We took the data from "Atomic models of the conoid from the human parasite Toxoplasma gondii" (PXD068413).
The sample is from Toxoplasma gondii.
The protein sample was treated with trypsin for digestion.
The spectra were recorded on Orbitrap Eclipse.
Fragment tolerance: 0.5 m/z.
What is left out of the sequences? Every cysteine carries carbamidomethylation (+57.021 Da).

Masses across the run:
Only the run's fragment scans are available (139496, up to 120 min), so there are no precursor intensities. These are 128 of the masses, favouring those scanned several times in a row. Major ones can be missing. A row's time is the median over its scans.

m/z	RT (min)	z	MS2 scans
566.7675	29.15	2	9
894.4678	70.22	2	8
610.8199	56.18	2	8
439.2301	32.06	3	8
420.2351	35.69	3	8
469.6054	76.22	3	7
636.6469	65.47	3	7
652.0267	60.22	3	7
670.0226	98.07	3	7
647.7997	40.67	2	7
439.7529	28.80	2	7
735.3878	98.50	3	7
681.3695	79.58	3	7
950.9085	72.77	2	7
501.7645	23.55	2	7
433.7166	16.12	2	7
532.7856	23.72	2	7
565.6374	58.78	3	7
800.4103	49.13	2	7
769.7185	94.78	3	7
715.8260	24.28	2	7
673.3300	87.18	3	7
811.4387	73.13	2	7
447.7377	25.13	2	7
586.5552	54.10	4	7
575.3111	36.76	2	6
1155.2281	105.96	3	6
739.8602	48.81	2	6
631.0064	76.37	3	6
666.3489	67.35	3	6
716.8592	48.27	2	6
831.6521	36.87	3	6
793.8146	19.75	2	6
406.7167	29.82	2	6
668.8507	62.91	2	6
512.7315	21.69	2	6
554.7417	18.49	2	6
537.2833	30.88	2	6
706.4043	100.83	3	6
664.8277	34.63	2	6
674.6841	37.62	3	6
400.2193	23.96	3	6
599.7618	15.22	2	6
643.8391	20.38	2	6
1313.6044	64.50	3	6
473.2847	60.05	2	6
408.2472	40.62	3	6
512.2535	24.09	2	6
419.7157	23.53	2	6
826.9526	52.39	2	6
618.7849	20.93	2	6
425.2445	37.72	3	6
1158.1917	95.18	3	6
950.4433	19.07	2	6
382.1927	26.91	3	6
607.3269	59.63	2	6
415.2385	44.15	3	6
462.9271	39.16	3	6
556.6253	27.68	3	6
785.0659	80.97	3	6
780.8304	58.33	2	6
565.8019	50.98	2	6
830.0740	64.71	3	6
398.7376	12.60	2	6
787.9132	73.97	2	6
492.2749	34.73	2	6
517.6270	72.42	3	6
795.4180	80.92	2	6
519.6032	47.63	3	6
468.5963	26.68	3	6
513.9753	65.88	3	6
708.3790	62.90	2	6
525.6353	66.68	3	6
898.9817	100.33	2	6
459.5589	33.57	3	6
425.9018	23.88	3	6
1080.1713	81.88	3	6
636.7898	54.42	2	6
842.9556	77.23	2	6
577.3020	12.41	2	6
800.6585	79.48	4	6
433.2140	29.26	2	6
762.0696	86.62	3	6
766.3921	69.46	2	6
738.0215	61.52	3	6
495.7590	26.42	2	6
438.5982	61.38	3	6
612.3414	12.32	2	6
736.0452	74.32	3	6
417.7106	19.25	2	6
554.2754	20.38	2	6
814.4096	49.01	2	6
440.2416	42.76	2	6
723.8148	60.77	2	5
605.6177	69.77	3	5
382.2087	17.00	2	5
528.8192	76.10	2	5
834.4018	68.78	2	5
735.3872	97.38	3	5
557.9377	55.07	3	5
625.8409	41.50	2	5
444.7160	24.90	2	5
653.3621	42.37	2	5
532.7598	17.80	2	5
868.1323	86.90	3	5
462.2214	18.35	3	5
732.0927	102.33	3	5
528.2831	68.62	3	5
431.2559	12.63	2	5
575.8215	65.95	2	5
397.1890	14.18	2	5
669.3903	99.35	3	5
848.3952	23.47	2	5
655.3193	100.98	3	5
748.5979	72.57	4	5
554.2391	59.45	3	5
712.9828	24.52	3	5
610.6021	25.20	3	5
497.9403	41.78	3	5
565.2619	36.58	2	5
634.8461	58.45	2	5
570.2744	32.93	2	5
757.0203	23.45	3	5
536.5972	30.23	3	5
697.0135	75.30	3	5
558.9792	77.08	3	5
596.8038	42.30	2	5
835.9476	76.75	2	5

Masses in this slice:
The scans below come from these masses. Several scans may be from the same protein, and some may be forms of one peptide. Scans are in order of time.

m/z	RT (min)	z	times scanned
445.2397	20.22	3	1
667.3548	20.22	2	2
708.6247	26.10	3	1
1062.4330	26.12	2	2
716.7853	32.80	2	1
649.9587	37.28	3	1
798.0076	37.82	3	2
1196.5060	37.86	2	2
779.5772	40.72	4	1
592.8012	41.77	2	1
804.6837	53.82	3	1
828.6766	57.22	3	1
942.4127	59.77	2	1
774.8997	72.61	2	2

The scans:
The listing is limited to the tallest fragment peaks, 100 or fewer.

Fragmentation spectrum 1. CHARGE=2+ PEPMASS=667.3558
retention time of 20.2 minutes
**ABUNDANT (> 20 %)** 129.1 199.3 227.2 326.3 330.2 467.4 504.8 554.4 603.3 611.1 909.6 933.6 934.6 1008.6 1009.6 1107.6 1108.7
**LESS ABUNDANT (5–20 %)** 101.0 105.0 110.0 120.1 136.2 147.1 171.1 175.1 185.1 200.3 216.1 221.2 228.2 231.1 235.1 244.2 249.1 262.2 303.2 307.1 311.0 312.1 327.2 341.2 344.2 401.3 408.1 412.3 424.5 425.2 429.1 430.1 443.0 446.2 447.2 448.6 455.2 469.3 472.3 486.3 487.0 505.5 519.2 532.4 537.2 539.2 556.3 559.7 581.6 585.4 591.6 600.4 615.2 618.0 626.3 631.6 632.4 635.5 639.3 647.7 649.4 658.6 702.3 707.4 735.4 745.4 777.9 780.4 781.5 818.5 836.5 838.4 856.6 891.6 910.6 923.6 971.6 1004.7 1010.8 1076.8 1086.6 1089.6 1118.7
Suggested sequence: LIVVEDKETCK (99%)
Ions assigned: y1-H2O at 129.1 | y1 at 147.1 | a2 at 199.3 | b2 at 227.2 | y2 at 307.1 | b3 at 326.3 | y8++ at 504.8 | y4-H2O at 519.2 | y4 at 537.2 | b5 at 554.4 | y10++ at 611.1 | y6 at 780.4 | y6 13C at 781.5 | y7 at 909.6 | y7 13C at 910.6 | y8 at 1008.6 | y9-H2O at 1089.6 | y9 at 1107.6 | y9 13C at 1108.7

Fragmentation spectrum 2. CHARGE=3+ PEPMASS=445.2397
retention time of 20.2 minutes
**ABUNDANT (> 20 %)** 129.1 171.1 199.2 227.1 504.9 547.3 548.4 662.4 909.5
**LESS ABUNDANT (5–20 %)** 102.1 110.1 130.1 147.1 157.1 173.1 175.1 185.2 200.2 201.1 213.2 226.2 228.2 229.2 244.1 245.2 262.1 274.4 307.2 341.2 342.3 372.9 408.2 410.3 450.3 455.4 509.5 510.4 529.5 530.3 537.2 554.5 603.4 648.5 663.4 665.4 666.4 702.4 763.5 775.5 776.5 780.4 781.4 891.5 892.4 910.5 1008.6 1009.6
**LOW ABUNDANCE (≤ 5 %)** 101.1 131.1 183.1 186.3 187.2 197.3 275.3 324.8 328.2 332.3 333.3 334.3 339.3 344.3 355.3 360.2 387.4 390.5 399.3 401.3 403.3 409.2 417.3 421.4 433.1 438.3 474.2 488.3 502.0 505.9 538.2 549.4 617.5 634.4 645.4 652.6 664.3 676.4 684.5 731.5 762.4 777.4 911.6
The same neutral mass as scan 1, at another charge and at about the same time. The peaks in common include scan 1's b2, y1, y2, y4, y6, y7, y8 and y8++.
Suggested sequence: LIVVEDKETCK (99%)
Ions assigned: y1-H2O at 129.1 | y1 at 147.1 | a2 at 199.2 | b2 at 227.1 | y2 at 307.2 | y3 at 408.2 | y3 13C at 409.2 | y8++ at 504.9 | y4 at 537.2 | b5 or y9++ at 554.5 | y5 at 665.4 | y6 at 780.4 | y6 13C at 781.4 | y7 at 909.5 | y7 13C at 910.5 | y8 at 1008.6 | y8 13C at 1009.6

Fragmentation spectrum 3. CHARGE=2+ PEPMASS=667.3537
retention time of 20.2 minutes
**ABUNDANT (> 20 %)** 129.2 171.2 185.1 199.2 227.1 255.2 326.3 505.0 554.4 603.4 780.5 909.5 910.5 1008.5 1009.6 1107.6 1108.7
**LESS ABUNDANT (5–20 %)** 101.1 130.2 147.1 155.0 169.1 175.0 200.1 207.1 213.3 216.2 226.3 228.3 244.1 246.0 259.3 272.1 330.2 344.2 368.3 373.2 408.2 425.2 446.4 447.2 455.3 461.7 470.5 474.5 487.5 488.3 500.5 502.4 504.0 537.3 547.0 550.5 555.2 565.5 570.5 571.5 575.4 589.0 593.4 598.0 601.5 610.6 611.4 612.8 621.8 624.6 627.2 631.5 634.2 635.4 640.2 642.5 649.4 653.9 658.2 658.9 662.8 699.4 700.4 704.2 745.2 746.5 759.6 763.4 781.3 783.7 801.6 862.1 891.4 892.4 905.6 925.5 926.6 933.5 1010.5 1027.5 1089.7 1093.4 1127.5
Same precursor as scan 1 and at about the same time. The peaks in common include that scan's b5, y1, y4, y6, y7, y8, y8++ and y9.
Suggested sequence: LIVVEDKETCK (99%)
Ions assigned: y1-H2O at 129.2 | y1 at 147.1 | a2 at 199.2 | b2 at 227.1 | b3 at 326.3 | y3 at 408.2 | y8++ at 505.0 | y4 at 537.3 | b5 at 554.4 | y6-NH3 at 763.4 | y6 at 780.5 | y6 13C at 781.3 | y7-H2O at 891.4 | y7 at 909.5 | y7 13C at 910.5 | b8 at 926.6 | y8 at 1008.5 | b9 at 1027.5 | y9 at 1107.6 | y9 13C at 1108.7

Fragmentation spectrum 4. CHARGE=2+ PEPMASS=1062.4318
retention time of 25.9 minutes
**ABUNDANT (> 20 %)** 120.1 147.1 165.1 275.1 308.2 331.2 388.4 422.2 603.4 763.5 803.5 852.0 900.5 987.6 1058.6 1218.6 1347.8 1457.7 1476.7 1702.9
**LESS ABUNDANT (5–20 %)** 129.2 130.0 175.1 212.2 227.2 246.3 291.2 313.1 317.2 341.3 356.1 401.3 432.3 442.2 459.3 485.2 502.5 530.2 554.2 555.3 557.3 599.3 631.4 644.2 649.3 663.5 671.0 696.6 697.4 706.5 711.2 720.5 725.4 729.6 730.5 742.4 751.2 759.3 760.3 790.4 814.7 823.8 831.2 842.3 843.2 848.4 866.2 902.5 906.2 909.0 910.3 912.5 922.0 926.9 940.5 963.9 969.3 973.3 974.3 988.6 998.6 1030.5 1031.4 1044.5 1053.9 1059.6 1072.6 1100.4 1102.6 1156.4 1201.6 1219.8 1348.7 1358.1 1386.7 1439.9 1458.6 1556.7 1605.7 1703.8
Suggested sequence: FCNPEEECASHCGSAAAVK (99%)
Ions assigned: y1-H2O at 129.2 | y1 at 147.1 | y2 at 246.3 | b2 at 308.2 | y3 at 317.2 | y4 at 388.4 | b3 at 422.2 | y5 at 459.3 | y7 at 603.4 | b5-NH3 at 631.4 | b6-H2O at 759.3 | b6-NH3 at 760.3 | y8 at 763.5 | y15++ at 803.5 | y16++ at 852.0 | y9 at 900.5 | y17++ at 909.0 | y10 at 987.6 | y10 13C at 988.6 | y11 at 1058.6 | y11 13C at 1059.6 | y12-NH3 at 1201.6 | y12 at 1218.6 | y12 13C at 1219.8 | y13 at 1347.8 | y13 13C at 1348.7 | y14 at 1476.7 | y15 at 1605.7 | y16 at 1702.9 | y16 13C at 1703.8

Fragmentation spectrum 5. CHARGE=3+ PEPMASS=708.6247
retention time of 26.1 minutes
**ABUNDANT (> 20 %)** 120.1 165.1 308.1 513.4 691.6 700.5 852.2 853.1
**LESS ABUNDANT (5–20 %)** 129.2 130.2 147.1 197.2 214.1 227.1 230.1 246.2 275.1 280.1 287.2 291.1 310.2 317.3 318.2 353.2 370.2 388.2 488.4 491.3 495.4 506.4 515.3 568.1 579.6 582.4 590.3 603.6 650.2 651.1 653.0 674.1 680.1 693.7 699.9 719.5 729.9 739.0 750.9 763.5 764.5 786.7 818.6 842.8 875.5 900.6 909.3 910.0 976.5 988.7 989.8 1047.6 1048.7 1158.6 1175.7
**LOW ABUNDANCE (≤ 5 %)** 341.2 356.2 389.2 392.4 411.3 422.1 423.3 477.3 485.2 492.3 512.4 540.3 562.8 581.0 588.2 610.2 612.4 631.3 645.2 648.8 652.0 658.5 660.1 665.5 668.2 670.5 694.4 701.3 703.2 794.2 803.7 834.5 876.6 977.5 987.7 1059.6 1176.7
Same neutral mass as scan 4, in a different charge state and at about the same time. Recurring here: scan 4's b3, y1, y2, y3, y4, y8, y16++ and y17++.
Suggested sequence: FCNPEEECASHCGSAAAVK (99%)
Ions assigned: F immonium at 120.1 | y1 at 147.1 | y2 at 246.2 | a2 at 280.1 | b2 at 308.1 | y3 at 317.3 | y4 at 388.2 | b3 at 422.1 | y14++ at 739.0 | y8 at 763.5 | y16++ at 852.2 | y9 or y17-NH3++ at 900.6 | y17++ at 909.3

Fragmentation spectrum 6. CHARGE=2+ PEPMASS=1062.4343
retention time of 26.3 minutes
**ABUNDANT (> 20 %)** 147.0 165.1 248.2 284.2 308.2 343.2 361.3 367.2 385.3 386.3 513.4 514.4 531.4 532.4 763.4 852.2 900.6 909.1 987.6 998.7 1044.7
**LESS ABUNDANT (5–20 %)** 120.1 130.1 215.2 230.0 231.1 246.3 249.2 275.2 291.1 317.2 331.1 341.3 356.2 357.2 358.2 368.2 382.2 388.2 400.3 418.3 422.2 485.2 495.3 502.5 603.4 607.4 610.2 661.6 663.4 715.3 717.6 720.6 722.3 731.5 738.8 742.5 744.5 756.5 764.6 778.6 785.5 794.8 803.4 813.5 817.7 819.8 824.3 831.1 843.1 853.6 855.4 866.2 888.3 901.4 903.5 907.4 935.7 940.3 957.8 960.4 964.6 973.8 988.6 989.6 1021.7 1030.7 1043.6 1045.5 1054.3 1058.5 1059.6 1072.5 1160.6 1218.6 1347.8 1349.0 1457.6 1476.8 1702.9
Same neutral mass as scan 5, at another charge and at about the same time. Recurring here: scan 5's b3, y1, y2, y3, y4, y8, y16++ and y17++.
Suggested sequence: FCNPEEECASHCGSAAAVK (99%)
Ions assigned: y1 at 147.0 | y2 at 246.3 | b2-NH3 at 291.1 | b2 at 308.2 | y3 at 317.2 | y4 at 388.2 | b3 at 422.2 | y7 at 603.4 | y8 at 763.4 | y8 13C at 764.6 | y15++ at 803.4 | y16++ at 852.2 | b7-H2O at 888.3 | y9 at 900.6 | y9 13C at 901.4 | y17++ at 909.1 | y10 at 987.6 | y10 13C at 988.6 | y11 at 1058.5 | y11 13C at 1059.6 | y12 at 1218.6 | y14 at 1476.8

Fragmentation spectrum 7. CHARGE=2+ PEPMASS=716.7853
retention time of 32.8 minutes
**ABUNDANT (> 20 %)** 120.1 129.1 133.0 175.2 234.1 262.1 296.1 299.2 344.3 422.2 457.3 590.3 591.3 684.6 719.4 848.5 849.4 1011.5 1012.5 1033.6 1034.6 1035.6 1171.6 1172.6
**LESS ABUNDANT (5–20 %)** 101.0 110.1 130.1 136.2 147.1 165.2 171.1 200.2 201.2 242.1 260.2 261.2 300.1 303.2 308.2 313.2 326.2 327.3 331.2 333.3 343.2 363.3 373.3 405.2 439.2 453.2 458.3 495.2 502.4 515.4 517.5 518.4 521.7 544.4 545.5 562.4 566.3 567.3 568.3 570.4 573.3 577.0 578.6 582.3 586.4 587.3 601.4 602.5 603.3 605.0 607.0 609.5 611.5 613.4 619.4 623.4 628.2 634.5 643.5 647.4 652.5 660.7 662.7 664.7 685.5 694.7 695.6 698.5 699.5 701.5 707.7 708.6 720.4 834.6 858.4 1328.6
Suggested sequence: NFCYEEPCGTR (99%)
Ions assigned: F immonium at 120.1 | Y immonium at 136.2 | y1 at 175.2 | a2 at 234.1 | b2 at 262.1 | y5++ at 296.1 | y3 at 333.3 | b3-NH3 at 405.2 | b3 at 422.2 | b4-H2O at 567.3 | y5-NH3 at 573.3 | y9++ at 586.4 | y5 at 590.3 | y5 13C at 591.3 | y6 at 719.4 | y6 13C at 720.4 | y7 at 848.5 | y7 13C at 849.4 | y8 at 1011.5 | y8 13C at 1012.5 | y9 at 1171.6 | y9 13C at 1172.6

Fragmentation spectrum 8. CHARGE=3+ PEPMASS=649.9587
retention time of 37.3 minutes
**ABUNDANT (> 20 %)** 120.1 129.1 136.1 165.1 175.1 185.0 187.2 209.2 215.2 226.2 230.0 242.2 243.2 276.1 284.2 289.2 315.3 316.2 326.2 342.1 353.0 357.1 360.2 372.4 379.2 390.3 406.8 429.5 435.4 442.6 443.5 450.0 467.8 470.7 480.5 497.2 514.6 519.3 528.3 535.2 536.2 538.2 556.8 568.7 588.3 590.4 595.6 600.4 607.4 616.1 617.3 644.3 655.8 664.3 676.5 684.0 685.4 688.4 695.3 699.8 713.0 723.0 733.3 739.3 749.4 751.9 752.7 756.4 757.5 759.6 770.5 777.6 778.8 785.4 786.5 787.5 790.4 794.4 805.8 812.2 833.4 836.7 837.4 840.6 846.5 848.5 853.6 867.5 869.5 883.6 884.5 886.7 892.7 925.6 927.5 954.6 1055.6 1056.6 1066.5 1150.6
Suggested sequence: FQENCDVNAICVHANR with an M+1 precursor (85%); alternatively FQENCDVN(deam)AICVHANR (10%)
The extra dalton could be deamidation or an isotope peak.
Ions assigned, taking the likeliest candidate: F immonium at 120.1 | y1 at 175.1 | b2 at 276.1 | y2 at 289.2 | y3 at 360.2 | y8++ at 470.7 | y4 at 497.2 | b4 at 519.3 | b11++ at 676.5 | y6-NH3 at 739.3 | y6 at 756.4 | b13++ or b6 at 794.4 | y14++ at 836.7 | y7 at 869.5

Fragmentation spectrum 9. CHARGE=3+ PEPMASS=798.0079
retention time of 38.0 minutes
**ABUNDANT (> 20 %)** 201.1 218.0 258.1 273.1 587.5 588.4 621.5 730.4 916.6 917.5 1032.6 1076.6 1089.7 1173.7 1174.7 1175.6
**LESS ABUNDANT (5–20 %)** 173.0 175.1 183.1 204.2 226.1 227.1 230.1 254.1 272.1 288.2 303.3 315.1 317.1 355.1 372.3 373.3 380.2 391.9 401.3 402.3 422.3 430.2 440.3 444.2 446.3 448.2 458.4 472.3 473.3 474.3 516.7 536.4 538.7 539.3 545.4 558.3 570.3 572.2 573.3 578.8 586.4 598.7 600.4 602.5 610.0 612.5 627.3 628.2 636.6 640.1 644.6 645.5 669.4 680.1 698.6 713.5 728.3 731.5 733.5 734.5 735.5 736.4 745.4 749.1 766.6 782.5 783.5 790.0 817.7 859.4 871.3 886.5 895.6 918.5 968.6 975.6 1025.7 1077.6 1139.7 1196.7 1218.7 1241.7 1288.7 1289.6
Suggested sequence: GCVEGNQCSLNPCGEQEAVQR (99%)
Ions assigned: y1 at 175.1 | y2 at 303.3 | b7++ at 373.3 | y7++ at 430.2 | b4 at 446.3 | y4 at 473.3 | y10++ at 587.5 | y5 at 602.5 | y11++ at 644.6 | y6-NH3 at 713.5 | b7-NH3 at 728.3 | y6 at 730.4 | y6 13C at 731.5 | b7 at 745.4 | y7 at 859.4 | y8 at 916.6 | y8 13C at 917.5 | y9 at 1076.6 | y9 13C at 1077.6 | y10 at 1173.7 | y10 13C at 1174.7

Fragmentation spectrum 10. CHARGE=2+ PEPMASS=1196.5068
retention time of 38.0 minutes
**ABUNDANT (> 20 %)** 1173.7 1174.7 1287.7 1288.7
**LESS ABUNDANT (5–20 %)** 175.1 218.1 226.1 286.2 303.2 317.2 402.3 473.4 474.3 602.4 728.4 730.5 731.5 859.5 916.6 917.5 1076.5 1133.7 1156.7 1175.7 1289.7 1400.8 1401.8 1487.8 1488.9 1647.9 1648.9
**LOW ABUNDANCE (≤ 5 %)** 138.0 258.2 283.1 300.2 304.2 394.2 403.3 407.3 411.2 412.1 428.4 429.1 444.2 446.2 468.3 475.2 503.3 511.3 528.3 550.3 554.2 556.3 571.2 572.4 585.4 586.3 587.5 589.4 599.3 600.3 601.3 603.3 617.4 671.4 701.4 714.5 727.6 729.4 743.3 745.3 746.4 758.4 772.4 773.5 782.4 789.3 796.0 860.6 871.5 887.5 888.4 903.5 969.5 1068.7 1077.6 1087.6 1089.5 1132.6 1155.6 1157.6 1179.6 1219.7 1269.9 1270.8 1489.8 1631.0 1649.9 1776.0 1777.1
The same neutral mass as scan 9, at another charge and at about the same time. Recurring here: scan 9's y2, y4, y5, y6, y7, y8, y9 and y10.
Suggested sequence: GCVEGNQCSLNPCGEQEAVQR (99%)
Ions assigned: y1 at 175.1 | b2 at 218.1 | y2-NH3 at 286.2 | y2 at 303.2 | b3 at 317.2 | y3 at 402.3 | y3 13C at 403.3 | b4-H2O at 428.4 | b4 at 446.2 | y4 at 473.4 | y4 13C at 474.3 | b5 at 503.3 | y5-NH3 at 585.4 | a6 at 589.4 | b6-H2O at 599.3 | b6-NH3 at 600.3 | y5 at 602.4 | y5 13C at 603.3 | b6 at 617.4 | b7-NH3 at 728.4 | b7-NH3 13C at 729.4 | y6 at 730.5 | y6 13C at 731.5 | b7 at 745.3 | b7 13C at 746.4 | y7 at 859.5 | y7 13C at 860.6 | b8-H2O at 887.5 | y8 at 916.6 | y8 13C at 917.5 | y9 at 1076.5 | y10-H2O at 1155.6 | y10 at 1173.7 | y10 13C at 1174.7 | b11 at 1219.7 | y11 at 1287.7 | y11 13C at 1288.7 | y12 at 1400.8 | y12 13C at 1401.8 | y13 at 1487.8 | y13 13C at 1488.9 | y14 at 1647.9 | y14 13C at 1648.9 | y15 at 1776.0 | y15 13C at 1777.1

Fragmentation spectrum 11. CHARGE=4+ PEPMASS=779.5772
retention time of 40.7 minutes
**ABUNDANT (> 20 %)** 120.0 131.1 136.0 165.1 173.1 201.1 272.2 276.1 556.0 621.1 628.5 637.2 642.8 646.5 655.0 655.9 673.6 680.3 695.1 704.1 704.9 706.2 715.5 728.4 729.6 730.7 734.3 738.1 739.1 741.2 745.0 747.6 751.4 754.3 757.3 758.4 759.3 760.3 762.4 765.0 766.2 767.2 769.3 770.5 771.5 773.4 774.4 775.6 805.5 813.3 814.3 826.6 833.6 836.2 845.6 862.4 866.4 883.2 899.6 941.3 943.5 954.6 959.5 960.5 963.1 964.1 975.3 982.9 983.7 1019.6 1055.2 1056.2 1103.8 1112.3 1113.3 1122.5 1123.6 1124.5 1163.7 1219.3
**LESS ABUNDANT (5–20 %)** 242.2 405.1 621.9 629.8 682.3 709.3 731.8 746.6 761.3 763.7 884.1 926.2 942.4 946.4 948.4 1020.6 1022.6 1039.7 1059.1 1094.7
Suggested sequence: FQENCDVNAICVHANREDGGAYCQCK (99%)
Ions assigned: F immonium at 120.0 | Y immonium at 136.0 | b2 at 276.1 | b3 at 405.1 | y17+++ at 680.3 | y5 at 758.4 | y13++ at 765.0 | y21+++ at 813.3 | y14++ at 833.6 | y15++ at 883.2 | y8 at 943.5 | y16++ at 963.1 | y17++ at 1019.6 | y18++ at 1055.2 | y19++ at 1112.3 | y21++ at 1219.3

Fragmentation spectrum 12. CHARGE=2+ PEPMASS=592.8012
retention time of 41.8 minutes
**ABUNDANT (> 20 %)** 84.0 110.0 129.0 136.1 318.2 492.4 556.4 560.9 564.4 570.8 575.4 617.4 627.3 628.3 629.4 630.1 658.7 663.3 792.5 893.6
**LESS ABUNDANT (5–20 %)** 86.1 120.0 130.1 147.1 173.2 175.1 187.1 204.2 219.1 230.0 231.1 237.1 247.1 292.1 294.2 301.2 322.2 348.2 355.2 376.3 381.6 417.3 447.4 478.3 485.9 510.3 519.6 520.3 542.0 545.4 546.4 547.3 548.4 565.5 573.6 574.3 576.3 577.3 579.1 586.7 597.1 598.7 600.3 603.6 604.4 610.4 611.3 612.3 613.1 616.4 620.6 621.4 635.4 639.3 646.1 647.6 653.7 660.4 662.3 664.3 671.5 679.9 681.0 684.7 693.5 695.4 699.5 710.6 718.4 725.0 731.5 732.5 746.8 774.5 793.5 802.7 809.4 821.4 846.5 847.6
Suggested sequence: AGYTEVFVNGK (99%)
Ions assigned: F immonium at 120.0 | b2 at 129.0 | Y immonium at 136.1 | y1 at 147.1 | y2 at 204.2 | b3 at 292.1 | y3 at 318.2 | y4 at 417.3 | y5 at 564.4 | y5 13C at 565.5 | b6 at 621.4 | y7 at 792.5 | y7 13C at 793.5 | y8 at 893.6

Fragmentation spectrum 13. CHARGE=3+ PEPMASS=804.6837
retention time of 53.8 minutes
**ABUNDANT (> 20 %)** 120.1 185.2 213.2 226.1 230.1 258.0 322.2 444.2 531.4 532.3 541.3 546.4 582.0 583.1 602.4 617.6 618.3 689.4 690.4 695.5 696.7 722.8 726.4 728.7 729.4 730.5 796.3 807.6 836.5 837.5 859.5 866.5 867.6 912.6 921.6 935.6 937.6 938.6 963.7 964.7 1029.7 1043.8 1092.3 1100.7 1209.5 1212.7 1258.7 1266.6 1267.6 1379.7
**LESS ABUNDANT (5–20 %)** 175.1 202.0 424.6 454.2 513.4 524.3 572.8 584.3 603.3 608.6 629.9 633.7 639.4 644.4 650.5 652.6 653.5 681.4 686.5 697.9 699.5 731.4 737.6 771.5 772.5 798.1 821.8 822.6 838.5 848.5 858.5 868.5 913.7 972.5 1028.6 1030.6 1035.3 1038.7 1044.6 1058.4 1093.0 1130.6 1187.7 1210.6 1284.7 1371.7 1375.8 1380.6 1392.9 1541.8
Suggested sequence: NDPCGPETAVIQCYSHGTSYR (99%)
Ions assigned: y1 at 175.1 | a2 at 202.0 | y3++ or b2-NH3 at 213.2 | b2 at 230.1 | y10++ at 629.9 | y11++ at 686.5 | y19+++ at 728.7 | y13++ at 771.5 | y14++ at 821.8 | y17++ at 963.7 | y18++ at 1043.8 | y19++ at 1092.3 | y9 at 1130.6 | y10 at 1258.7 | y11 at 1371.7 | y13 at 1541.8

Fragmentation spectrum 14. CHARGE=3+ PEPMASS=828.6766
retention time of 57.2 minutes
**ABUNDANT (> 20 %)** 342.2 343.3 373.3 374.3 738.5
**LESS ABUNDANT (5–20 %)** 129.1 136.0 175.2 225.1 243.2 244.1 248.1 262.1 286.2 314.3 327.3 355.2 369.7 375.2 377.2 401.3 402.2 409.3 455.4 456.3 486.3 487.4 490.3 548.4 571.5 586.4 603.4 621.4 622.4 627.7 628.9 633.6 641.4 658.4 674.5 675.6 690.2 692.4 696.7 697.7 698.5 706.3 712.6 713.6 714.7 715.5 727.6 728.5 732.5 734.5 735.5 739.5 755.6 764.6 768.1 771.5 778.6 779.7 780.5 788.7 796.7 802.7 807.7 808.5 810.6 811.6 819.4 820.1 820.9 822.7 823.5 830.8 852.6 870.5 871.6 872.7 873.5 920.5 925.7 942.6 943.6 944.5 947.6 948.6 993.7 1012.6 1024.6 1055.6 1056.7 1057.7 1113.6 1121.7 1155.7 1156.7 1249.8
Suggested sequence: SCEILDSGGYQCTCNPGYVM(ox)R with an M+1 precursor (90%)
Ions assigned: Y immonium at 136.0 | y1 at 175.2 | b2 at 248.1 | b3 at 377.2 | b4 at 490.3 | b5 at 603.4 | y5 at 641.4 | y11-H2O++ at 692.4 | y6 at 738.5 | y6 13C at 739.5 | precursor-H2O+++ at 822.7 | y7 at 852.6 | y8 at 1012.6 | y9 at 1113.6

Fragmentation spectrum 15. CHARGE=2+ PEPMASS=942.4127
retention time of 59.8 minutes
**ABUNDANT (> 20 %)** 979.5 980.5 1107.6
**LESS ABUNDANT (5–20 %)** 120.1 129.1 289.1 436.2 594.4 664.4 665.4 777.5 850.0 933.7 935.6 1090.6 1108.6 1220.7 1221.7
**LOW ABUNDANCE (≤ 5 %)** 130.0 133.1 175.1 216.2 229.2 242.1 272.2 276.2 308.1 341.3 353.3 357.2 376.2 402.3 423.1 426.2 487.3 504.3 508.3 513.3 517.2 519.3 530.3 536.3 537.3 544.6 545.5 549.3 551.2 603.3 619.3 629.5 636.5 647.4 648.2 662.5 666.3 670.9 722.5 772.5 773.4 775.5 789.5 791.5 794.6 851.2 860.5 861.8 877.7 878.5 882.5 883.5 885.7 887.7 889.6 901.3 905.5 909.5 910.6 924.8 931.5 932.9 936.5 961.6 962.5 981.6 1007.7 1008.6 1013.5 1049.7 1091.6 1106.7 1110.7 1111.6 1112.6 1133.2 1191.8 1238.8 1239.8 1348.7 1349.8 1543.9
Suggested sequence: IDFCQLQPCGAGTCTR (99%)
Ions assigned: F immonium at 120.1 | y1 at 175.1 | b2 at 229.2 | b3 at 376.2 | y3 at 436.2 | a4 at 508.3 | b4 at 536.3 | y4 at 537.3 | y5 at 594.4 | a5 at 636.5 | b5 at 664.4 | y6 at 665.4 | y6 13C at 666.3 | y7 at 722.5 | b6 at 777.5 | y8 at 882.5 | b7 at 905.5 | precursor-H2O++ at 933.7 | y9-NH3 at 962.5 | y9 at 979.5 | y9 13C at 980.5 | y10-NH3 at 1090.6 | y10-NH3 13C at 1091.6 | y10 at 1107.6 | y10 13C at 1108.6 | y11 at 1220.7 | y11 13C at 1221.7 | y12 at 1348.7 | y12 13C at 1349.8

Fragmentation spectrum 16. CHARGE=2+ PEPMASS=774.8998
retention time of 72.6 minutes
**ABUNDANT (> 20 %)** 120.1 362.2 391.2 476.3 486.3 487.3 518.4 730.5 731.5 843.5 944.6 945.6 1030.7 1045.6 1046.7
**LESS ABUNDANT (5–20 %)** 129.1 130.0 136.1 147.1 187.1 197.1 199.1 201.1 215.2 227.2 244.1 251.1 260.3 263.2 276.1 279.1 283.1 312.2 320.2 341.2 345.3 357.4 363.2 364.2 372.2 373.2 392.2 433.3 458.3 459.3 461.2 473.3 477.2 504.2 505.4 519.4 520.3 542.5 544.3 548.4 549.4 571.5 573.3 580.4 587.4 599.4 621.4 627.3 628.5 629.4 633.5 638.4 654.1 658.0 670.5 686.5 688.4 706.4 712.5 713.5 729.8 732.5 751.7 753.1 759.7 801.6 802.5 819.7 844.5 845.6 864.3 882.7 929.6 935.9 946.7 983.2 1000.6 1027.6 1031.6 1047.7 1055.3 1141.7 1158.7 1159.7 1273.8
Suggested sequence: AGFDLTTLPDGVSQK (99%)
Ions assigned: F immonium at 120.1 | b2 at 129.1 | y1 at 147.1 | b3 at 276.1 | y3-NH3 at 345.3 | y3 at 362.2 | b4 at 391.2 | y4 at 461.2 | a5 at 476.3 | b5-H2O at 486.3 | b5-H2O 13C at 487.3 | b5 at 504.2 | y5 at 518.4 | y5 13C at 519.4 | b6-H2O at 587.4 | y6 at 633.5 | b7-H2O at 688.4 | b7 at 706.4 | y7-H2O at 712.5 | y7 at 730.5 | y7 13C at 731.5 | b8-H2O at 801.6 | b8-H2O 13C at 802.5 | y8 at 843.5 | y8 13C at 844.5 | y9 at 944.6 | y9 13C at 945.6 | y10-H2O at 1027.6 | y10 at 1045.6 | y11-NH3 at 1141.7 | y11 at 1158.7 | y11 13C at 1159.7 | y12 at 1273.8

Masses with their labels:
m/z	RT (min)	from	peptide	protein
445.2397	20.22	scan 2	LIVVEDKETCK	MIC8
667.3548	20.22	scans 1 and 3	LIVVEDKETCK	MIC8
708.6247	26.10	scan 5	FCNPEEECASHCGSAAAVK	MIC8
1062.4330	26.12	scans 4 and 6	FCNPEEECASHCGSAAAVK	MIC8
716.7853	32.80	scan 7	NFCYEEPCGTR	MIC8
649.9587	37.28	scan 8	FQENCDVNAICVHANR with an M+1 precursor	MIC8
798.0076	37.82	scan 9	GCVEGNQCSLNPCGEQEAVQR	MIC8
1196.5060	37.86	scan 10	GCVEGNQCSLNPCGEQEAVQR	MIC8
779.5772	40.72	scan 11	FQENCDVNAICVHANREDGGAYCQCK	MIC8
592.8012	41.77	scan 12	AGYTEVFVNGK	MIC8
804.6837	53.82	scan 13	NDPCGPETAVIQCYSHGTSYR	MIC8
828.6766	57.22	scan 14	SCEILDSGGYQCTCNPGYVM(ox)R with an M+1 precursor	MIC8
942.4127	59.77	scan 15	IDFCQLQPCGAGTCTR	MIC8
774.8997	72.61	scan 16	AGFDLTTLPDGVSQK	MIC8

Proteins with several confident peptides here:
- Scans 1, 2, 3, 4, 5, 6, 7, 8, 9, 10, 11, 12, 13, 14, 15 and 16: 11 peptides of Micronemal protein 8 (MIC8, Q9BIM7). These scans cover residues 132-157, 169-184, 199-209, 287-301, 305-315, 355-375, 380-390, 438-477 and 484-504 of its 684 residues.